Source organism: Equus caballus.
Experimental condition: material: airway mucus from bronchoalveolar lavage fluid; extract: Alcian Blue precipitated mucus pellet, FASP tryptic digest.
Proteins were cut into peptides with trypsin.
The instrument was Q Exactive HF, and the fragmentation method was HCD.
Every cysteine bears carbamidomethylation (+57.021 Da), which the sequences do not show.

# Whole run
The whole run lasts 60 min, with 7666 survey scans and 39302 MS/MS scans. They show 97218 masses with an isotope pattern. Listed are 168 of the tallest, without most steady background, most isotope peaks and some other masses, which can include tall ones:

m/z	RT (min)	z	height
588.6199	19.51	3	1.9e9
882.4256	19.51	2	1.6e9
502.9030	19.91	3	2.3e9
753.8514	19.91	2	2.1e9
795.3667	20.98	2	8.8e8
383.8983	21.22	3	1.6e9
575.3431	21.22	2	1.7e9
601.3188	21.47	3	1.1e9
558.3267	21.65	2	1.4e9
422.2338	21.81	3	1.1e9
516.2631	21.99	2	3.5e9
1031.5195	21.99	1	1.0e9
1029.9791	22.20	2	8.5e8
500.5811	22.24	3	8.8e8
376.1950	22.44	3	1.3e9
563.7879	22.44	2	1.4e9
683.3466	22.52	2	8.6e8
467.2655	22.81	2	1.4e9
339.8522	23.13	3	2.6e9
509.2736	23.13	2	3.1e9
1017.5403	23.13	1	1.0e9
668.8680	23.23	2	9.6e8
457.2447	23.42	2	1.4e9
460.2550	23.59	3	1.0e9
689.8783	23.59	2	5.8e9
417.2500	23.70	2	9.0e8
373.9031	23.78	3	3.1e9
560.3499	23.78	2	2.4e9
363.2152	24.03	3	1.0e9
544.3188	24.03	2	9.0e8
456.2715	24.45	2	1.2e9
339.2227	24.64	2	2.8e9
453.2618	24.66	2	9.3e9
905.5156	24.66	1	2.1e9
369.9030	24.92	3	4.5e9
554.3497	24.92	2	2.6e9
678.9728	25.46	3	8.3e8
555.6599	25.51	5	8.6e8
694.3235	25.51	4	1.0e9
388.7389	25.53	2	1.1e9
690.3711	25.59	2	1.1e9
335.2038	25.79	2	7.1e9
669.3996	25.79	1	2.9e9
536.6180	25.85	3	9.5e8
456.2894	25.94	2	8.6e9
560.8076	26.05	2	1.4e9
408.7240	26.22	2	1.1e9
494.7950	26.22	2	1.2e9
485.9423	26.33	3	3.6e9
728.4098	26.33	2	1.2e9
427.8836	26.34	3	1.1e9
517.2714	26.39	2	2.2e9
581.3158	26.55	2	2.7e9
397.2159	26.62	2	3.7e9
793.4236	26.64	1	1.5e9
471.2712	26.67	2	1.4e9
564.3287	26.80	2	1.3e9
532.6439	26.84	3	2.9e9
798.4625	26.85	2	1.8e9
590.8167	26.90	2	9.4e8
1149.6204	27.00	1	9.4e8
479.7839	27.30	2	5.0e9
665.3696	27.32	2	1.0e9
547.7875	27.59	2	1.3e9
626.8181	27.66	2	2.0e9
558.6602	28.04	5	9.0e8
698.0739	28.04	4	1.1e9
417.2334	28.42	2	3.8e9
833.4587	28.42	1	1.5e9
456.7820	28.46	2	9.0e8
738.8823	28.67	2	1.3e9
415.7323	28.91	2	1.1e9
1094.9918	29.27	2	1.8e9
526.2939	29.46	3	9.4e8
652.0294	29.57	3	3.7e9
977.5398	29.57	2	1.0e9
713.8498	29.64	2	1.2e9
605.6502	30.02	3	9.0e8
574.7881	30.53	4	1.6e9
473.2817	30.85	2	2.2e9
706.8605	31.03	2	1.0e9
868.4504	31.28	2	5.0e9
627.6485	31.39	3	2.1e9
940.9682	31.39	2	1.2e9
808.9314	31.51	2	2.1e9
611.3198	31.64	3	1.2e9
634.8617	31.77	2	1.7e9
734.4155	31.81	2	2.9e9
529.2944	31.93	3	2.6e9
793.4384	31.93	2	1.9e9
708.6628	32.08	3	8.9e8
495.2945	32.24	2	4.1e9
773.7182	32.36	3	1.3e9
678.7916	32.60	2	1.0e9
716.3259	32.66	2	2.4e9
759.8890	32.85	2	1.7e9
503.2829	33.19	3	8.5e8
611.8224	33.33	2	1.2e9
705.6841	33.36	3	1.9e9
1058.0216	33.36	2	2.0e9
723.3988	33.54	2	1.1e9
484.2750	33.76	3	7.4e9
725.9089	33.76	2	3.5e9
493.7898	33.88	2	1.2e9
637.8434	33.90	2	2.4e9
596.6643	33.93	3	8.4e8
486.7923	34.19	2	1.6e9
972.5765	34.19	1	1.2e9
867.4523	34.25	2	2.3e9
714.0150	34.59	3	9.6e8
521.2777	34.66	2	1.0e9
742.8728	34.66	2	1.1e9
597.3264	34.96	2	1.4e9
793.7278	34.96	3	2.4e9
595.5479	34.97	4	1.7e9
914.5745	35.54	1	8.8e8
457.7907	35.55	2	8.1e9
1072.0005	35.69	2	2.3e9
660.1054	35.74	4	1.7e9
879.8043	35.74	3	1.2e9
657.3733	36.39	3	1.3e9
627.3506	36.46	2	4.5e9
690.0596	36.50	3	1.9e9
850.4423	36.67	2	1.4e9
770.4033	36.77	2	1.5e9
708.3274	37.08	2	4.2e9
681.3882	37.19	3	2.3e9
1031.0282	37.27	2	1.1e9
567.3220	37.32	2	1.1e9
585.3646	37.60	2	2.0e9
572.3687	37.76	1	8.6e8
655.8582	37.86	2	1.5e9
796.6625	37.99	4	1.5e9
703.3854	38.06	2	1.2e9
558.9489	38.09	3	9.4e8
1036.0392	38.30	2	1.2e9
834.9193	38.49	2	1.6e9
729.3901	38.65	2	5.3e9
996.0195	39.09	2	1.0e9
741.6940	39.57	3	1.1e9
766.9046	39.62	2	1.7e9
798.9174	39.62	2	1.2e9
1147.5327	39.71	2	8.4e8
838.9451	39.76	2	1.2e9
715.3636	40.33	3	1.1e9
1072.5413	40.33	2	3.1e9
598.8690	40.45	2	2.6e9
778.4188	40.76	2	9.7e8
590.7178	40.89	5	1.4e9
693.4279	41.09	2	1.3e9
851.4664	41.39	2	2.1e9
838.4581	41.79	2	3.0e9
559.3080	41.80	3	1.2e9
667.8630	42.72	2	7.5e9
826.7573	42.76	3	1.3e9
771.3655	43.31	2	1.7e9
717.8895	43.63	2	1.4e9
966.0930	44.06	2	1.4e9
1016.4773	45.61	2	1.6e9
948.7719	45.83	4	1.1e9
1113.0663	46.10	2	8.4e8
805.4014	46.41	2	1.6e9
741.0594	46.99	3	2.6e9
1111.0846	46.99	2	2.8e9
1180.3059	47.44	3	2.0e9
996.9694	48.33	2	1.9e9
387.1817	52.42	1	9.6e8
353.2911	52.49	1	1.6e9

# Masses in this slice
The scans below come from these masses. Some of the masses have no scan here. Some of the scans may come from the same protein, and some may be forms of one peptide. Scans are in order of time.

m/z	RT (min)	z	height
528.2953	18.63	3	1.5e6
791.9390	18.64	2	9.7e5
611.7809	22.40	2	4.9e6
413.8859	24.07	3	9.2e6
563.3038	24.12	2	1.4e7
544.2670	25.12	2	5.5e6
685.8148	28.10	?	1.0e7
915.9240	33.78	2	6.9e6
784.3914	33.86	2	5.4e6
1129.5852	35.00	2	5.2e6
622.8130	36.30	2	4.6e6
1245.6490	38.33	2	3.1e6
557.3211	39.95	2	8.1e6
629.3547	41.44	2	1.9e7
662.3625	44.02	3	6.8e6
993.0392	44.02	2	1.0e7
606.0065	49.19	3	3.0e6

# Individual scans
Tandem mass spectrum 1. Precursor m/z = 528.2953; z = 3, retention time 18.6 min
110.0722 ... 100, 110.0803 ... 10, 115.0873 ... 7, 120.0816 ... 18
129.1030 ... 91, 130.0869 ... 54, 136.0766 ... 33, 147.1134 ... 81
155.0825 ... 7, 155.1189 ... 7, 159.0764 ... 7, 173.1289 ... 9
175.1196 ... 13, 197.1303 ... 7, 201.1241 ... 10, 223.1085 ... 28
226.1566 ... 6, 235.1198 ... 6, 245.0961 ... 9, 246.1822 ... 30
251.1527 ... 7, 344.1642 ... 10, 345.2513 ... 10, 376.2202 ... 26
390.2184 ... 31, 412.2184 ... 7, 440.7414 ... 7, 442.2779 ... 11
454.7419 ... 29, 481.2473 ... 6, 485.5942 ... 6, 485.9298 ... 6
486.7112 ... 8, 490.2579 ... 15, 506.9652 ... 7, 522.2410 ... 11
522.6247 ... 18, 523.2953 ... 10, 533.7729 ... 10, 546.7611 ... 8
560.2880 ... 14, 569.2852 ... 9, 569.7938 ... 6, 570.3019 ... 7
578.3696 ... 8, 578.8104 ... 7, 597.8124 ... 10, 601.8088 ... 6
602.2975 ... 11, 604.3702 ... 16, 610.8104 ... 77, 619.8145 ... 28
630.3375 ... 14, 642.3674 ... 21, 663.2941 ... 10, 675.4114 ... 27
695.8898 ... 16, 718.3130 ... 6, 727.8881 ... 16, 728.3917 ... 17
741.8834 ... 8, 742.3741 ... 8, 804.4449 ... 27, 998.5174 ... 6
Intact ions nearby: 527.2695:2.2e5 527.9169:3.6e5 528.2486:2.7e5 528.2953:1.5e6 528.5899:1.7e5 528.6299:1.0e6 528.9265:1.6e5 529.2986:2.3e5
Peptide: KPM[+15.9949]VLGHEASATVVK (very high)
Fragment annotation: 110.07 [H immonium] | 129.10 [y1-H2O] | 130.09 [y1-NH3] | 147.11 [y1] | 159.08 [int(AS)] | 173.13 [y3^2+] | 201.12 [int(TV)] | 226.16 [b2] | 245.10 [int(PM[+15.9949])] | 246.18 [y2] | 344.16 [int(PM[+15.9949]V)] | 345.25 [y3] | 390.22 [b7^2+] | 454.74 [b8^2+] | 481.25 [b9-H2O^2+] | 485.59 [y14^3+] | 485.93 [y14^3+ iso1] | 490.26 [b9^2+] | 506.97 [parent-CH4SO^3+] | 522.62 [parent-NH3^3+] | 533.77 [b10^2+] | 560.29 [b11-H2O^2+] | 569.29 [b11^2+] | 578.37 [b6-CH4SO] | 604.37 [y6] | 610.81 [b12-H2O^2+] | 619.81 [b12^2+] | 642.37 [b6] | 675.41 [y7] | 695.89 [y14-CH4SO^2+] | 727.89 [y14^2+] | 728.39 [y14^2+ iso1] | 804.44 [y8] | 998.52 [y10]

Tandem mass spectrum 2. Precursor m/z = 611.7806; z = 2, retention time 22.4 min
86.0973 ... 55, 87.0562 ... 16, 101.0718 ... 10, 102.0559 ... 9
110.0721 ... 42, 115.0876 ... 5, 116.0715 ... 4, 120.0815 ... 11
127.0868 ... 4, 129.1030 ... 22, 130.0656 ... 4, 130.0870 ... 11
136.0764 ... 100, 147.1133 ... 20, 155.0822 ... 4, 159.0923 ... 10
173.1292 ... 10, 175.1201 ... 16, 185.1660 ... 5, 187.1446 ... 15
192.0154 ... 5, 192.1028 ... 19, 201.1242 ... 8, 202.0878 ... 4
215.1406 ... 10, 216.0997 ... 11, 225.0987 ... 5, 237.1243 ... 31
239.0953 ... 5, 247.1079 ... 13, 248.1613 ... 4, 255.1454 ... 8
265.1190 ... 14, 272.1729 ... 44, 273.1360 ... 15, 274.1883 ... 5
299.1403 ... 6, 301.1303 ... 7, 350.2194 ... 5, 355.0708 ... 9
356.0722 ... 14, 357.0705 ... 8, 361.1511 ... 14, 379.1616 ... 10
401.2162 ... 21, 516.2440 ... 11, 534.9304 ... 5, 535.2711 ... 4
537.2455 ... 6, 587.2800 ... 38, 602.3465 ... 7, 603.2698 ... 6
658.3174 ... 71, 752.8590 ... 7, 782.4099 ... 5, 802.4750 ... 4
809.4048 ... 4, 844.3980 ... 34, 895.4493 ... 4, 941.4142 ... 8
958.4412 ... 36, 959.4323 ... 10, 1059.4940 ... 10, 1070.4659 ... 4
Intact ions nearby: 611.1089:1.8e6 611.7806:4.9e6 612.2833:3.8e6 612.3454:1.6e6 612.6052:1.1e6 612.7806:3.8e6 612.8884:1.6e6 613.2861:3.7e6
Peptide: YTNWAADEPR (very high)
Fragment annotation: 87.06 [N immonium] | 102.06 [E immonium] | 136.08 [Y immonium] | 159.09 [W immonium] | 175.12 [y1] | 216.10 [int(TN)] | 237.12 [a2] | 247.11 [b2-H2O] | 255.15 [y2-NH3] | 265.12 [b2] | 272.17 [y2] | 273.14 [int(NW-CO)] | 301.13 [int(NW)] | 361.15 [b3-H2O] | 379.16 [b3] | 401.22 [y3] | 516.24 [y4] | 587.28 [y5] | 603.27 [parent-NH3^2+] | 658.32 [y6] | 844.40 [y7] | 941.41 [y8-NH3] | 958.44 [y8] | 1059.49 [y9]

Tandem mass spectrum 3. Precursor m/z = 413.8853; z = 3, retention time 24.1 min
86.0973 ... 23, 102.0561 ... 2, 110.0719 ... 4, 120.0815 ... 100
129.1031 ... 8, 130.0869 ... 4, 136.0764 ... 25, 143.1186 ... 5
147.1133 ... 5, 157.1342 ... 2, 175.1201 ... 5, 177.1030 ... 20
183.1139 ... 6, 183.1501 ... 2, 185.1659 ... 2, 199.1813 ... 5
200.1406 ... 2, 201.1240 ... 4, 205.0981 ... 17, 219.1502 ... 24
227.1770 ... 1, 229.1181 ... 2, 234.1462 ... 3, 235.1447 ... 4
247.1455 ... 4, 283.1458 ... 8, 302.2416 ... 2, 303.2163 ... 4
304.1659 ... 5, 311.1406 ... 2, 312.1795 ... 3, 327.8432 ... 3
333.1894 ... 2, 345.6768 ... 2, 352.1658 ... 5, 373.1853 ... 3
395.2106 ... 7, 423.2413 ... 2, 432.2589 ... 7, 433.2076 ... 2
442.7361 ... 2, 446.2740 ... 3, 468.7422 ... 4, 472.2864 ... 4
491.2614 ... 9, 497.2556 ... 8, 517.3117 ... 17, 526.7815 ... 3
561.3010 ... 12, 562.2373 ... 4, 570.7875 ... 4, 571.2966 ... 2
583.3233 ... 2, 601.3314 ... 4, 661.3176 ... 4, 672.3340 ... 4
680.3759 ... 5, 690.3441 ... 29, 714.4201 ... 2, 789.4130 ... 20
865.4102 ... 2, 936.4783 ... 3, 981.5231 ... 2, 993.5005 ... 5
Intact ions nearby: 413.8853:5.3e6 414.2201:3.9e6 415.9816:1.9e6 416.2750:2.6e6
Peptide: VFGFVEEERK (very high)
Fragment annotation: 102.06 [E immonium] | 120.08 [F immonium] | 129.10 [y1-H2O] | 130.09 [y1-NH3] | 147.11 [y1] | 177.10 [int(FG-CO)] | 201.12 [int(VE-CO)] | 205.10 [int(FG)] | 219.15 [a2] | 229.12 [int(VE)] | 247.15 [b2] | 303.22 [y2] | 304.17 [b3] | 345.68 [y5^2+] | 352.17 [int(FGF)] | 395.21 [y6^2+] | 432.26 [y3] | 433.21 [int(GFVE)] | 468.74 [y7^2+] | 497.26 [y8^2+] | 561.30 [y4] | 570.79 [y9^2+] | 672.33 [y5-H2O] | 690.34 [y5] | 789.41 [y6] | 936.48 [y7] | 993.50 [y8]

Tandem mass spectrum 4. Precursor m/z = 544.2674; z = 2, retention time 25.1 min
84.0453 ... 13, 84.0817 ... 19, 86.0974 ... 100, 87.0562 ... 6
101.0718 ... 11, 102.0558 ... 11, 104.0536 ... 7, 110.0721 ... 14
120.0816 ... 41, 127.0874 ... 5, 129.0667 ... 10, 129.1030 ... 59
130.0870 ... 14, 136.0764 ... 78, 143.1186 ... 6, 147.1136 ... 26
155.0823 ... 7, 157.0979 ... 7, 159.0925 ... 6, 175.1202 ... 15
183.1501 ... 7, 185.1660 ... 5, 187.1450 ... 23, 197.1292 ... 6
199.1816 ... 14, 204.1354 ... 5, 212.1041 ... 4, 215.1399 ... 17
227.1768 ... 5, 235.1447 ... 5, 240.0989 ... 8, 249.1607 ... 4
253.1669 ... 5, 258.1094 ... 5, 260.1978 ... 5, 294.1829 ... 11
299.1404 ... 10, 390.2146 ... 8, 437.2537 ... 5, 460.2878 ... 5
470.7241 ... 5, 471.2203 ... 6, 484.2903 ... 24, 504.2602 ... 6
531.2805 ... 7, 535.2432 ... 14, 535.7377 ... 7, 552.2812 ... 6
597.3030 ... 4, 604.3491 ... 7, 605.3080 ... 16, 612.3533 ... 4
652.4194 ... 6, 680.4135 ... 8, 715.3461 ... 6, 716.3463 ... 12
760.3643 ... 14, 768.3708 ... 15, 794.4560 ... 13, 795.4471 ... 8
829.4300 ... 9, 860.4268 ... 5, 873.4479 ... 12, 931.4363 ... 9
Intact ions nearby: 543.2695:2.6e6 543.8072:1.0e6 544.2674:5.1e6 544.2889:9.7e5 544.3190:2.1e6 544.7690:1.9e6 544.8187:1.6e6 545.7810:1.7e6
Peptide: GVYYTNWGK (very high)
Fragment annotation: 84.08 [K-NH3 immonium] | 87.06 [N immonium] | 129.10 [a2] | 130.09 [y1-NH3] | 136.08 [Y immonium] | 147.11 [y1] | 157.10 [b2] | 159.09 [W immonium] | 204.14 [y2] | 390.21 [y3] | 504.26 [y4] | 605.31 [y5] | 768.37 [y6] | 931.44 [y7]

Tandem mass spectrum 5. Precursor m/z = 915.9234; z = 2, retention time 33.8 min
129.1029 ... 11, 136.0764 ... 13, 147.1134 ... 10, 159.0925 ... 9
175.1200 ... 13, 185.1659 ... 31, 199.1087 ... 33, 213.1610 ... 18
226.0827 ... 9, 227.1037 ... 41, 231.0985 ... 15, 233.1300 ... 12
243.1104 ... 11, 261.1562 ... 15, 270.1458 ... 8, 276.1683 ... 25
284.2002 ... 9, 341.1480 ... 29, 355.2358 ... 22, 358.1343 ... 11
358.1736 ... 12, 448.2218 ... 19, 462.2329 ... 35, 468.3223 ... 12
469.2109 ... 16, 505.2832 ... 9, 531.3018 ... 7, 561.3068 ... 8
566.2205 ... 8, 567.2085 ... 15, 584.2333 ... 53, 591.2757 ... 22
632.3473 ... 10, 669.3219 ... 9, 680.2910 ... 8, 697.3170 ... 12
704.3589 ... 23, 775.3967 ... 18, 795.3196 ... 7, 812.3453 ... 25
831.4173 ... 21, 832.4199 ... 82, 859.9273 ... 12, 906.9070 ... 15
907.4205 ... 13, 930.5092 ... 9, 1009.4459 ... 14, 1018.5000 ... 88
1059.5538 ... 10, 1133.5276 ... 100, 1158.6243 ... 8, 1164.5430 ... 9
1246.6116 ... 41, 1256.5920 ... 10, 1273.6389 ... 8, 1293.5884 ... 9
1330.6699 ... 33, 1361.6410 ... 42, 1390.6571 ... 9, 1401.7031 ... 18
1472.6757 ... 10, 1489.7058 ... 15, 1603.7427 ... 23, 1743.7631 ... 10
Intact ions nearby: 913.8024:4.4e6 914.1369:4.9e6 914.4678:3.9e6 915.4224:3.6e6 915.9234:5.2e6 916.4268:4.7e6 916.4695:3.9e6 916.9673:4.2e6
Peptide: PENQDIDWGALEGETR as its M+1 isotope (high)
Fragment annotation: 159.09 [W immonium] | 175.12 [y1] | 199.11 [a2] | 227.10 [b2] | 231.10 [int(ET)] | 243.11 [int(NQ)] | 276.17 [y2] | 341.15 [b3] | 358.13 [int(NQD)] | 462.23 [y4] | 469.21 [b4] | 566.22 [b5-H2O] | 567.21 [b5-NH3] | 584.23 [b5] | 591.28 [y5] | 669.32 [a6] | 680.29 [b6-NH3] | 697.32 [b6] | 704.36 [y6] | 775.40 [y7] | 795.32 [b7-NH3] | 812.35 [b7] | 832.42 [y8] | 906.91 [parent-NH3^2+] | 1018.50 [y9] | 1133.53 [y10] | 1246.61 [y11] | 1361.64 [y12] | 1472.68 [y13-NH3] | 1489.71 [y13] | 1603.74 [y14]

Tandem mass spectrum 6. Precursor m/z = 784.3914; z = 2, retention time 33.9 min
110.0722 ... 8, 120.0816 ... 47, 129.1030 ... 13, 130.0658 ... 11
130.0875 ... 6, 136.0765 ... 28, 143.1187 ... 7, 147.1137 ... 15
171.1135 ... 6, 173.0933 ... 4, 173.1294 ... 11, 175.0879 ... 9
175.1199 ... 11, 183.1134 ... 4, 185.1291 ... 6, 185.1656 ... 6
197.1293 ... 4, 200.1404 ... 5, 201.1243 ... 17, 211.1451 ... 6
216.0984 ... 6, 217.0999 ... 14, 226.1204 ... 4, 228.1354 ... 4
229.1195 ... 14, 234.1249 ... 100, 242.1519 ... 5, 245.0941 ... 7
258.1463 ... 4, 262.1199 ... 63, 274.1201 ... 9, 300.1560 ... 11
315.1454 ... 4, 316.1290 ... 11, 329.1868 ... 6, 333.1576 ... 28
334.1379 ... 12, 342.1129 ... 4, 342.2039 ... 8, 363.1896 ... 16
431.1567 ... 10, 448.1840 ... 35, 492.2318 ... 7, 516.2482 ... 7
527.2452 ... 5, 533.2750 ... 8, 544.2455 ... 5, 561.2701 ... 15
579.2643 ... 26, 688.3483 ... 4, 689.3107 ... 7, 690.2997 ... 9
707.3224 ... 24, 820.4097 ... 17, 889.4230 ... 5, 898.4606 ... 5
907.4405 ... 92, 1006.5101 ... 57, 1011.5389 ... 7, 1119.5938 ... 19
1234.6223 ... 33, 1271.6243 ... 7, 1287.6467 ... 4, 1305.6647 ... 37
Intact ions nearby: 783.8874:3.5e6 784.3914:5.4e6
Peptide: NFADLVSIQSESEK as its M+1 isotope (very high)
Fragment annotation: 120.08 [F immonium] | 129.10 [y1-H2O] | 130.09 [y1-NH3] | 147.11 [y1] | 173.13 [int(SI-CO)] | 183.11 [int(SI-H2O)] | 201.12 [int(SI)] | 216.10 [int(QS)] | 229.12 [int(DL)] | 234.12 [a2] | 242.15 [int(IQ)] | 245.09 [b2-NH3] | 258.15 [y2-H2O] | 262.12 [b2] | 300.16 [int(ADL)] | 315.15 [b3-H2O] | 316.13 [b3-NH3] | 333.16 [b3] | 363.19 [y3] | 431.16 [b4-NH3] | 448.18 [b4] | 492.23 [y4] | 533.28 [a5] | 544.25 [b5-NH3] | 561.27 [b5] | 579.26 [y5] | 689.31 [y6-H2O] | 690.30 [y6-NH3] | 707.32 [y6] | 820.41 [y7] | 889.42 [y8-H2O] | 907.44 [y8] | 1006.51 [y9] | 1119.59 [y10] | 1234.62 [y11] | 1287.65 [y12-H2O] | 1305.66 [y12]

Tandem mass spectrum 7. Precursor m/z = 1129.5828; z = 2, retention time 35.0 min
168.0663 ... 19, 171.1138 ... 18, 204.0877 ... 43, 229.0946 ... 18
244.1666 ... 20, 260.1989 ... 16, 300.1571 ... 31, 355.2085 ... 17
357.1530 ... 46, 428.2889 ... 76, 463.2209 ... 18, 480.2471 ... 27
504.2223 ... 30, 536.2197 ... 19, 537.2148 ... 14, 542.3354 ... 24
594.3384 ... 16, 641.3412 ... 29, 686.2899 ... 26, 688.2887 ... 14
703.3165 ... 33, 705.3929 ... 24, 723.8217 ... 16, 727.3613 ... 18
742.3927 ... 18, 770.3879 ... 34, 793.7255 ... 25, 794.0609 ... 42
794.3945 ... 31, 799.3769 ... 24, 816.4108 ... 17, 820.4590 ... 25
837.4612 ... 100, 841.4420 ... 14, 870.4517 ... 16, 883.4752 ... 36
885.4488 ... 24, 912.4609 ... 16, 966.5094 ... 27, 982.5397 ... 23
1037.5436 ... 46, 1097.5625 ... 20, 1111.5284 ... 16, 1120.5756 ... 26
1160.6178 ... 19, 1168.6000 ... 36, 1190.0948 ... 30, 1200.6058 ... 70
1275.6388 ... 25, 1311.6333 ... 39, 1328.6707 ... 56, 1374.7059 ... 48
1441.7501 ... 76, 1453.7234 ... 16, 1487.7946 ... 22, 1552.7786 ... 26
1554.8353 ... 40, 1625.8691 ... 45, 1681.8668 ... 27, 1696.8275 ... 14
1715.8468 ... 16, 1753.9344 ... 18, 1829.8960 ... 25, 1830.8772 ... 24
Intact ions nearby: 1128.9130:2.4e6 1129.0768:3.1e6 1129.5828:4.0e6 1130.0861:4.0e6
Peptide: NNQFQALLQYAEPVSAQHAK as its M+1 isotope (very high)
Fragment annotation: 229.09 [b2] | 355.21 [y3] | 357.15 [b3] | 504.22 [b4] | 641.34 [y6] | 686.29 [b6-NH3] | 703.32 [b6] | 799.38 [b7-NH3] | 816.41 [b7] | 837.46 [y8] | 912.46 [b8-NH3] | 966.51 [y9] | 1037.54 [y10] | 1200.61 [y11] | 1311.63 [y12-NH3] | 1328.67 [y12] | 1441.75 [y13] | 1554.84 [y14] | 1625.87 [y15] | 1753.93 [y16]

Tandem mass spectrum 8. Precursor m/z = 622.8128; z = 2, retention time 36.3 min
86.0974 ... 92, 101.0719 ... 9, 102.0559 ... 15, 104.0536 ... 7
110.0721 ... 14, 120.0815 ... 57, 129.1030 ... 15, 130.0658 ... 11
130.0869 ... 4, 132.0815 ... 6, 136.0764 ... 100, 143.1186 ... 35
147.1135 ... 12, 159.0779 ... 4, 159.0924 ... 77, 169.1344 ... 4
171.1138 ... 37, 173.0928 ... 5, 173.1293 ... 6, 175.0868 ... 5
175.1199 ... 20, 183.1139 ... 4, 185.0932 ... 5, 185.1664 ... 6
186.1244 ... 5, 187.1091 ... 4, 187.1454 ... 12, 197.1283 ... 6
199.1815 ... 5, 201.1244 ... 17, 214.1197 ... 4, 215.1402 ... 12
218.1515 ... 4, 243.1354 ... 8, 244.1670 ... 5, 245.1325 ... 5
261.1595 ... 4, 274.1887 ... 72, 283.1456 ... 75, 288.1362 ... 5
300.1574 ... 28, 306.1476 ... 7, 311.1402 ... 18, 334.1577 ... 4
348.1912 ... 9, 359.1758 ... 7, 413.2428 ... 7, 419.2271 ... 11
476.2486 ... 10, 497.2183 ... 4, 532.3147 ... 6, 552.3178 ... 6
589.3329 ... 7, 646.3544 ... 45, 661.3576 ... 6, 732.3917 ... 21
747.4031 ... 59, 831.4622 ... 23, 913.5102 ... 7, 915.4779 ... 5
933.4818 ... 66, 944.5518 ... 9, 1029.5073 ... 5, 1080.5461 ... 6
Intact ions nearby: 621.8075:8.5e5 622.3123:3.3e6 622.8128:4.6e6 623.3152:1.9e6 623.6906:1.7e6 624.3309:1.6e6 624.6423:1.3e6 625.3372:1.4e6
Peptide: YFWTGLSDVR as its M+1 isotope (very high)
Fragment annotation: 86.10 [L/I immonium] | 120.08 [F immonium] | 136.08 [Y immonium] | 143.12 [int(GL-CO)] | 159.08 [int(TG)] | 159.09 [W immonium] | 171.11 [int(GL)] | 173.13 [int(LS-CO)] | 175.12 [y1] | 183.11 [int(LS-H2O)] | 201.12 [int(LS)] | 274.19 [y2] | 283.15 [a2] | 288.14 [int(WT)] | 311.14 [b2] | 334.16 [int(FW)] | 476.25 [y4] | 497.22 [b3] | 589.33 [y5] | 646.35 [y6] | 747.40 [y7] | 915.48 [y8-H2O] | 933.48 [y8] | 1080.55 [y9]

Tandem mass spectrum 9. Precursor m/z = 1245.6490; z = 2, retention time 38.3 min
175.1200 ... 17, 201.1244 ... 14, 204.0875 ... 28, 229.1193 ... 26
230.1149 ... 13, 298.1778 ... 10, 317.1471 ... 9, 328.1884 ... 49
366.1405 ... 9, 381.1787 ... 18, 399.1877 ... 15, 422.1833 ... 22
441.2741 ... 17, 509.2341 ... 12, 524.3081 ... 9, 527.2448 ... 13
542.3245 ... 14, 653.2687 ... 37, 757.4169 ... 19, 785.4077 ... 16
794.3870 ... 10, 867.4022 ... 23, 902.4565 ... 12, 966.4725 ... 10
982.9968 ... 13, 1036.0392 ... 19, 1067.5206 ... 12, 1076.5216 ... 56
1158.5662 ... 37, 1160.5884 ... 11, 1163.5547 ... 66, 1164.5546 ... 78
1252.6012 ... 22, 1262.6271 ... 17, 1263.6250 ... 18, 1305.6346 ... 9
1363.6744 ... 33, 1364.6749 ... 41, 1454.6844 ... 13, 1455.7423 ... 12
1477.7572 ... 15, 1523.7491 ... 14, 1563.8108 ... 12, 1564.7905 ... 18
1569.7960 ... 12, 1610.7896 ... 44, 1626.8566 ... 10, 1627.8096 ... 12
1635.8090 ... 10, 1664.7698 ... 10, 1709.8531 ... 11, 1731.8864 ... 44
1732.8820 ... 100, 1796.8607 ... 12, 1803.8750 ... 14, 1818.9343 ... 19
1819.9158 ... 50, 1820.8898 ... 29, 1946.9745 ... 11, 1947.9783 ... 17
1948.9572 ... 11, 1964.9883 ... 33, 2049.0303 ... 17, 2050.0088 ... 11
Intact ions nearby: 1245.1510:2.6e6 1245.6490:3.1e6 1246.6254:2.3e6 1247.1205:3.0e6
Peptide: none found

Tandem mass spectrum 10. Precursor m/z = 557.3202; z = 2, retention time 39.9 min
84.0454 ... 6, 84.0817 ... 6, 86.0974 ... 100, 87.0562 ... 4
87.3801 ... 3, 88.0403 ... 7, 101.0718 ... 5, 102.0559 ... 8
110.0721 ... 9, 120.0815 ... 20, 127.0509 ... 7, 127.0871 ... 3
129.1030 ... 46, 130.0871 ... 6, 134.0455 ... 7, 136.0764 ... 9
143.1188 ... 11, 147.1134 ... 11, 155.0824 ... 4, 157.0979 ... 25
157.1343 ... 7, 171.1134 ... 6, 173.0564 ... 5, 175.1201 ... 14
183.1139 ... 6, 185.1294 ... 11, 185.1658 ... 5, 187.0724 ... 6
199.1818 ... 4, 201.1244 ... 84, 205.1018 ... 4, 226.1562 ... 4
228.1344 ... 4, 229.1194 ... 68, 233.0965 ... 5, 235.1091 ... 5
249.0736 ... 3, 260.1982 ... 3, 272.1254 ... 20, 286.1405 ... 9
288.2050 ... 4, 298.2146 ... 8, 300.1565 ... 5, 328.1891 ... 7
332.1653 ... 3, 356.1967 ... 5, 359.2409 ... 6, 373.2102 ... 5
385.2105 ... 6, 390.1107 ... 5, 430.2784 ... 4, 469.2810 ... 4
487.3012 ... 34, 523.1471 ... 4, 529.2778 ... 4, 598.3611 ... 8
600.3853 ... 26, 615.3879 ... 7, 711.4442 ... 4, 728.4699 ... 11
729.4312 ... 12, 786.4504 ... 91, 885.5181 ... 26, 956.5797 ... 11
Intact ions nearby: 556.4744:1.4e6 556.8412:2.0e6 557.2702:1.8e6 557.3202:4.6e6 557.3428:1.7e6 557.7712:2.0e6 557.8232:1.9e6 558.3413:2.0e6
Peptide: DLVGELGAAIR (very high)
Fragment annotation: 84.05 [E-H2O immonium] | 86.10 [L/I immonium] | 88.04 [a1] | 102.06 [E immonium] | 129.10 [int(VG-CO)] | 143.12 [int(LG-CO)] | 157.10 [int(VG)] | 157.13 [int(AI-CO)] | 171.11 [int(LG)] | 175.12 [y1] | 185.13 [int(AI)] | 187.07 [int(GE)] | 201.12 [a2] | 229.12 [b2] | 286.14 [int(VGE)] | 288.21 [y2] | 300.16 [int(GEL)] | 328.19 [b3] | 359.24 [y3] | 385.21 [b4] | 430.28 [y4] | 487.30 [y5] | 600.39 [y6] | 729.43 [y7] | 786.45 [y8] | 885.52 [y9]

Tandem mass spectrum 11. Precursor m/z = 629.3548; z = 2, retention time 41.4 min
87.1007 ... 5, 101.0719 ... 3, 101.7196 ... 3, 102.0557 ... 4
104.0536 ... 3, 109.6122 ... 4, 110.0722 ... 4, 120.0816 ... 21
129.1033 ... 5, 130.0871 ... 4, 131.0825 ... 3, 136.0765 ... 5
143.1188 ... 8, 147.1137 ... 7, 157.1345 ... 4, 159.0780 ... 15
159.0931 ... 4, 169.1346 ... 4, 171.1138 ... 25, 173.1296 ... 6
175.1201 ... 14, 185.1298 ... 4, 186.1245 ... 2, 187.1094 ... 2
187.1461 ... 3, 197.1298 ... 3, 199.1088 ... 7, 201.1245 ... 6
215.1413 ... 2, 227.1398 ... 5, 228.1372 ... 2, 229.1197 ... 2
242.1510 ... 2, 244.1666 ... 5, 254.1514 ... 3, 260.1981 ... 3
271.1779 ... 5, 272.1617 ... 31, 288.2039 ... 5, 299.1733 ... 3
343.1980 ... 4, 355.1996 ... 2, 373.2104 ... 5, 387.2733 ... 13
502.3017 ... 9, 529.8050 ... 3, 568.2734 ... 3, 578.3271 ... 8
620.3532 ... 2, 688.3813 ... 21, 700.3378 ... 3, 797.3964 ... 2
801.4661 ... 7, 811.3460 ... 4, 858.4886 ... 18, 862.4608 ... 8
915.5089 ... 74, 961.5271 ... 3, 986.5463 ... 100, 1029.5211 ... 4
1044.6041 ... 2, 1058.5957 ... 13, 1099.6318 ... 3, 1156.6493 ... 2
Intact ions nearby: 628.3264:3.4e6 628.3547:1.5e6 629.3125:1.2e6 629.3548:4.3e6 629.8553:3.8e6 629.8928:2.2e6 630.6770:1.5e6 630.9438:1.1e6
Peptide: TGIAGGLWDVLR (very high)
Fragment annotation: 131.08 [a2] | 143.12 [int(GI-CO)] | 157.13 [int(IA-CO)] | 159.08 [b2] | 159.09 [W immonium] | 171.11 [int(GI)] | 175.12 [y1] | 185.13 [int(IA)] | 228.14 [int(GGL)] | 242.15 [int(GIA)] | 244.17 [a3] | 254.15 [b3-H2O] | 271.18 [y2-NH3] | 272.16 [b3] | 288.20 [y2] | 299.17 [int(GIAG)] | 343.20 [b4] | 387.27 [y3] | 502.30 [y4] | 620.35 [parent-H2O^2+] | 688.38 [y5] | 801.47 [y6] | 858.49 [y7] | 915.51 [y8] | 986.55 [y9] | 1099.63 [y10] | 1156.65 [y11]

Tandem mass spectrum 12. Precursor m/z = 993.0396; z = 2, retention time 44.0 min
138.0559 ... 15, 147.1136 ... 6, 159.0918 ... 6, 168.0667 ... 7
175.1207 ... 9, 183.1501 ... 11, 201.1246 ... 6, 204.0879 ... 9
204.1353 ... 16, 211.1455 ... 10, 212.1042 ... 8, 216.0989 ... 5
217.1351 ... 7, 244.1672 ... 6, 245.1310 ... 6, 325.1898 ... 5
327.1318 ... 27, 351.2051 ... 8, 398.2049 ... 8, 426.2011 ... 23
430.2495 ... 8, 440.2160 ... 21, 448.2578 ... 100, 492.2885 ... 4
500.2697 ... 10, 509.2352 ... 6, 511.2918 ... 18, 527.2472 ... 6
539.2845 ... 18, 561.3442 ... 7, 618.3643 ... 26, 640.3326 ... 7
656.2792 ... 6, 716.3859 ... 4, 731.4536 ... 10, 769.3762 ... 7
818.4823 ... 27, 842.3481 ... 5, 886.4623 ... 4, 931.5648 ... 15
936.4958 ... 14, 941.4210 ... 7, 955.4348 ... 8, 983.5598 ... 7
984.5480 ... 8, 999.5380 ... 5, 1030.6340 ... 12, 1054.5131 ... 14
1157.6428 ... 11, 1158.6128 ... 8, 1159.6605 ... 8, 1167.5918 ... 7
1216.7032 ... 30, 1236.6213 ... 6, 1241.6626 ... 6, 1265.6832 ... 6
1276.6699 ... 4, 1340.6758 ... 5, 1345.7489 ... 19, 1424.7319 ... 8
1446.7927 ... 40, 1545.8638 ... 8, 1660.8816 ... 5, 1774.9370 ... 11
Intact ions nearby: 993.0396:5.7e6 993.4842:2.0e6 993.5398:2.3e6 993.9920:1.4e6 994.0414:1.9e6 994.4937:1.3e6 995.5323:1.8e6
Peptide: LPNDVTEGEVISLGLPFGK (very high)
Fragment annotation: 147.11 [y1] | 183.15 [a2] | 201.12 [int(VT)] | 204.14 [y2] | 211.15 [b2] | 212.10 [int(PN)] | 217.14 [int(PF-CO)] | 245.13 [int(PF)] | 325.19 [b3] | 327.13 [int(PND)] | 351.21 [y3] | 426.20 [int(PNDV)] | 430.25 [y4-H2O] | 440.22 [b4] | 448.26 [y4] | 511.29 [a5] | 527.25 [int(PNDVT)] | 539.28 [b5] | 561.34 [y5] | 618.36 [y6] | 640.33 [b6] | 731.45 [y7] | 769.38 [b7] | 818.48 [y8] | 931.56 [y9] | 936.50 [y18^2+] | 955.43 [b9] | 1030.63 [y10] | 1054.51 [b10] | 1167.59 [b11] | 1216.70 [y12] | 1236.62 [b12-H2O] | 1345.75 [y13] | 1424.73 [b14] | 1446.79 [y14] | 1545.86 [y15] | 1660.88 [y16] | 1774.94 [y17]

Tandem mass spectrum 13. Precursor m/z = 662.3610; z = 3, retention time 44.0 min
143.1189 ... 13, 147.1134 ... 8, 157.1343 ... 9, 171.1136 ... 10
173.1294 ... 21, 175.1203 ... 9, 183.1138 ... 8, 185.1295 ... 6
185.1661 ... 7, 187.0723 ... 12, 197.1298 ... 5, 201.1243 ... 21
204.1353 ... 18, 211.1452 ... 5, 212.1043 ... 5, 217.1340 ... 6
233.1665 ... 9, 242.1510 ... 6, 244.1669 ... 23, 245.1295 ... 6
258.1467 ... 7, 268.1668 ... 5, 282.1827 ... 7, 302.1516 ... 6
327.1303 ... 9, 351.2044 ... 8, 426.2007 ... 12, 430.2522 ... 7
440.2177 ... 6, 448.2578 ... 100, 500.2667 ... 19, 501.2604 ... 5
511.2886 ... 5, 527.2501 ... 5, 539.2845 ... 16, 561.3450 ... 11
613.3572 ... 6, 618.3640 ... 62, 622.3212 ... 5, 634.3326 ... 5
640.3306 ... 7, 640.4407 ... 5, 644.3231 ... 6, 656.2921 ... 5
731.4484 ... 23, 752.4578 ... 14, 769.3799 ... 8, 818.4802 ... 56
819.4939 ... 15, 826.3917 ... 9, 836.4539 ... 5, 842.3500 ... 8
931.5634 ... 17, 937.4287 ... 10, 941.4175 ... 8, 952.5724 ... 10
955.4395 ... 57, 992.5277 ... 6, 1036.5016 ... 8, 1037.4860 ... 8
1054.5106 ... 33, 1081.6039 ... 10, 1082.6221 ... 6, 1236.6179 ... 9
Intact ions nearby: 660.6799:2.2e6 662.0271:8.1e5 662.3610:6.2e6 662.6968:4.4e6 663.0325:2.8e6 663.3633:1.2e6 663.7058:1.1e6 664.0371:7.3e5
Same neutral mass as scan 12, in a different charge state and at about the same time. Recurring here: scan 12's y2, y3, y4, y5, y6, y7, y8 and y9.
Peptide: LPNDVTEGEVISLGLPFGK (very high)
Fragment annotation: 143.12 [int(LG-CO)] | 147.11 [y1] | 171.11 [int(LG)] | 173.13 [int(VT-CO)] | 183.11 [int(VT-H2O)] | 187.07 [int(EG)] | 201.12 [int(VT)] | 204.14 [y2] | 211.15 [b2] | 212.10 [int(PN)] | 217.13 [int(PF-CO)] | 245.13 [int(PF)] | 258.15 [int(SLG)] | 268.17 [int(GLP)] | 302.15 [int(PFG)] | 327.13 [int(PND)] | 351.20 [y3] | 426.20 [int(PNDV)] | 440.22 [b4] | 448.26 [y4] | 511.29 [a5] | 527.25 [int(PNDVT)] | 539.28 [b5] | 561.35 [y5] | 618.36 [y6] | 622.32 [b6-H2O] | 640.33 [b6] | 656.29 [int(PNDVTE)] | 731.45 [y7] | 769.38 [b7] | 818.48 [y8] | 826.39 [b8] | 931.56 [y9] | 937.43 [b9-H2O] | 955.44 [b9] | 1036.50 [b10-H2O] | 1037.49 [b10-NH3] | 1054.51 [b10] | 1236.62 [b12-H2O]

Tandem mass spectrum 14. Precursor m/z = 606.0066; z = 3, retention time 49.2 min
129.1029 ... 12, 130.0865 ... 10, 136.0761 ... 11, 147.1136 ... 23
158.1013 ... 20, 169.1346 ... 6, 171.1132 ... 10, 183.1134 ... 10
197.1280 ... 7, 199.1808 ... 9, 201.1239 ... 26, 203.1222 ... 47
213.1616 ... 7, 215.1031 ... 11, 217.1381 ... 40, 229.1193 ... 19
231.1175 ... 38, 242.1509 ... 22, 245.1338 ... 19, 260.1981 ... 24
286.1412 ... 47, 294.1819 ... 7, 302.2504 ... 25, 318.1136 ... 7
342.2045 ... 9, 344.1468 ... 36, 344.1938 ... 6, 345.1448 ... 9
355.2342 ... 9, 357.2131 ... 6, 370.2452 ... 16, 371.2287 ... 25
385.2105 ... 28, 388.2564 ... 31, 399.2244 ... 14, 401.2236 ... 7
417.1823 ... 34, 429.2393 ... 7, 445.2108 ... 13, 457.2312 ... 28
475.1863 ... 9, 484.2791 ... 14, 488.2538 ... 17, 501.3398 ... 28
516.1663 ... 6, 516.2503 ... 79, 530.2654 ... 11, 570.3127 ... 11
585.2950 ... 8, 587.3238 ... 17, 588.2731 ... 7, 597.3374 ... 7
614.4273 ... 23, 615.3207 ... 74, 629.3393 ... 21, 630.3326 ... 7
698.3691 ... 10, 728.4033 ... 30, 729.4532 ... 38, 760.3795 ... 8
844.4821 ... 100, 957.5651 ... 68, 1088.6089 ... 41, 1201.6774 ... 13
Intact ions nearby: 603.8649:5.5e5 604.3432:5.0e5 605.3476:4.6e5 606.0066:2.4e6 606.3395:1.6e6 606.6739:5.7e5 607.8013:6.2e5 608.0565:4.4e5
Peptide: MVVDAVIMLDDLLQLK (very high)
Fragment annotation: 129.10 [y1-H2O] | 130.09 [y1-NH3] | 147.11 [y1] | 171.11 [int(AV)] | 201.12 [int(LD-CO)] | 203.12 [a2] | 213.16 [int(VI)] | 215.10 [int(VD)] | 217.14 [int(IM-CO)] | 229.12 [int(LD)] | 231.12 [b2] | 242.15 [int(LQ)] | 245.13 [int(IM)] | 260.20 [y2] | 286.14 [int(VDA)] | 342.20 [int(DLL)] | 344.15 [int(LDD)] | 355.23 [int(LLQ)] | 370.25 [y3-H2O] | 371.23 [y3-NH3] | 385.21 [int(VVDA)] | 388.26 [y3] | 399.22 [int(DAVI)] | 445.21 [b4] | 457.23 [int(LDDL)] | 475.19 [int(MLDD)] | 488.25 [a5] | 501.34 [y4] | 516.25 [b5] | 587.32 [a6] | 614.43 [y5] | 615.32 [b6] | 728.40 [b7] | 729.45 [y6] | 844.48 [y7] | 957.57 [y8] | 1088.61 [y9] | 1201.68 [y10]

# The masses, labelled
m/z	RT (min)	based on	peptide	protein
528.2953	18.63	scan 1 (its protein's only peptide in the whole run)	KPM[+15.9949]VLGHEASATVVK	SORD (rests on one peptide)
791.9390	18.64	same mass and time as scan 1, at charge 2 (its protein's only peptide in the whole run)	KPM[+15.9949]VLGHEASATVVK	SORD (rests on one peptide)
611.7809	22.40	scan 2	YTNWAADEPR	MRC1
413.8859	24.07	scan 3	VFGFVEEERK	MRC1
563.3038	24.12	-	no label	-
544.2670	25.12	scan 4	GVYYTNWGK	MRC1
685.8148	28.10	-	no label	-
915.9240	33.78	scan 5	PENQDIDWGALEGETR as its M+1 isotope	-
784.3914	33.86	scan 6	NFADLVSIQSESEK as its M+1 isotope	MRC1
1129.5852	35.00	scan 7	NNQFQALLQYAEPVSAQHAK as its M+1 isotope	PTBP1
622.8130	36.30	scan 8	YFWTGLSDVR as its M+1 isotope	MRC1
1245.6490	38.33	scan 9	no label	-
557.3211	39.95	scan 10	DLVGELGAAIR	FUCA1
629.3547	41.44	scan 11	TGIAGGLWDVLR	MRC1
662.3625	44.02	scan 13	LPNDVTEGEVISLGLPFGK	PTBP1
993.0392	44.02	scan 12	LPNDVTEGEVISLGLPFGK	PTBP1
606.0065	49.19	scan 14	MVVDAVIMLDDLLQLK	CCT7

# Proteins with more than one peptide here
- Scans 2, 3, 4, 6, 8 and 11: 6 peptides of Macrophage mannose receptor 1 (MRC1, A0A3Q2KUR5). These scans cover residues 561-570, 604-615, 830-843, 957-966, 1025-1033 and 1174-1183 of its 1454 residues.
- Scans 7, 12 and 13: 2 peptides of Polypyrimidine tract-binding protein 1 (PTBP1, A0A9L0S312). These scans cover residues 213-231 and 366-385 of its 703 residues.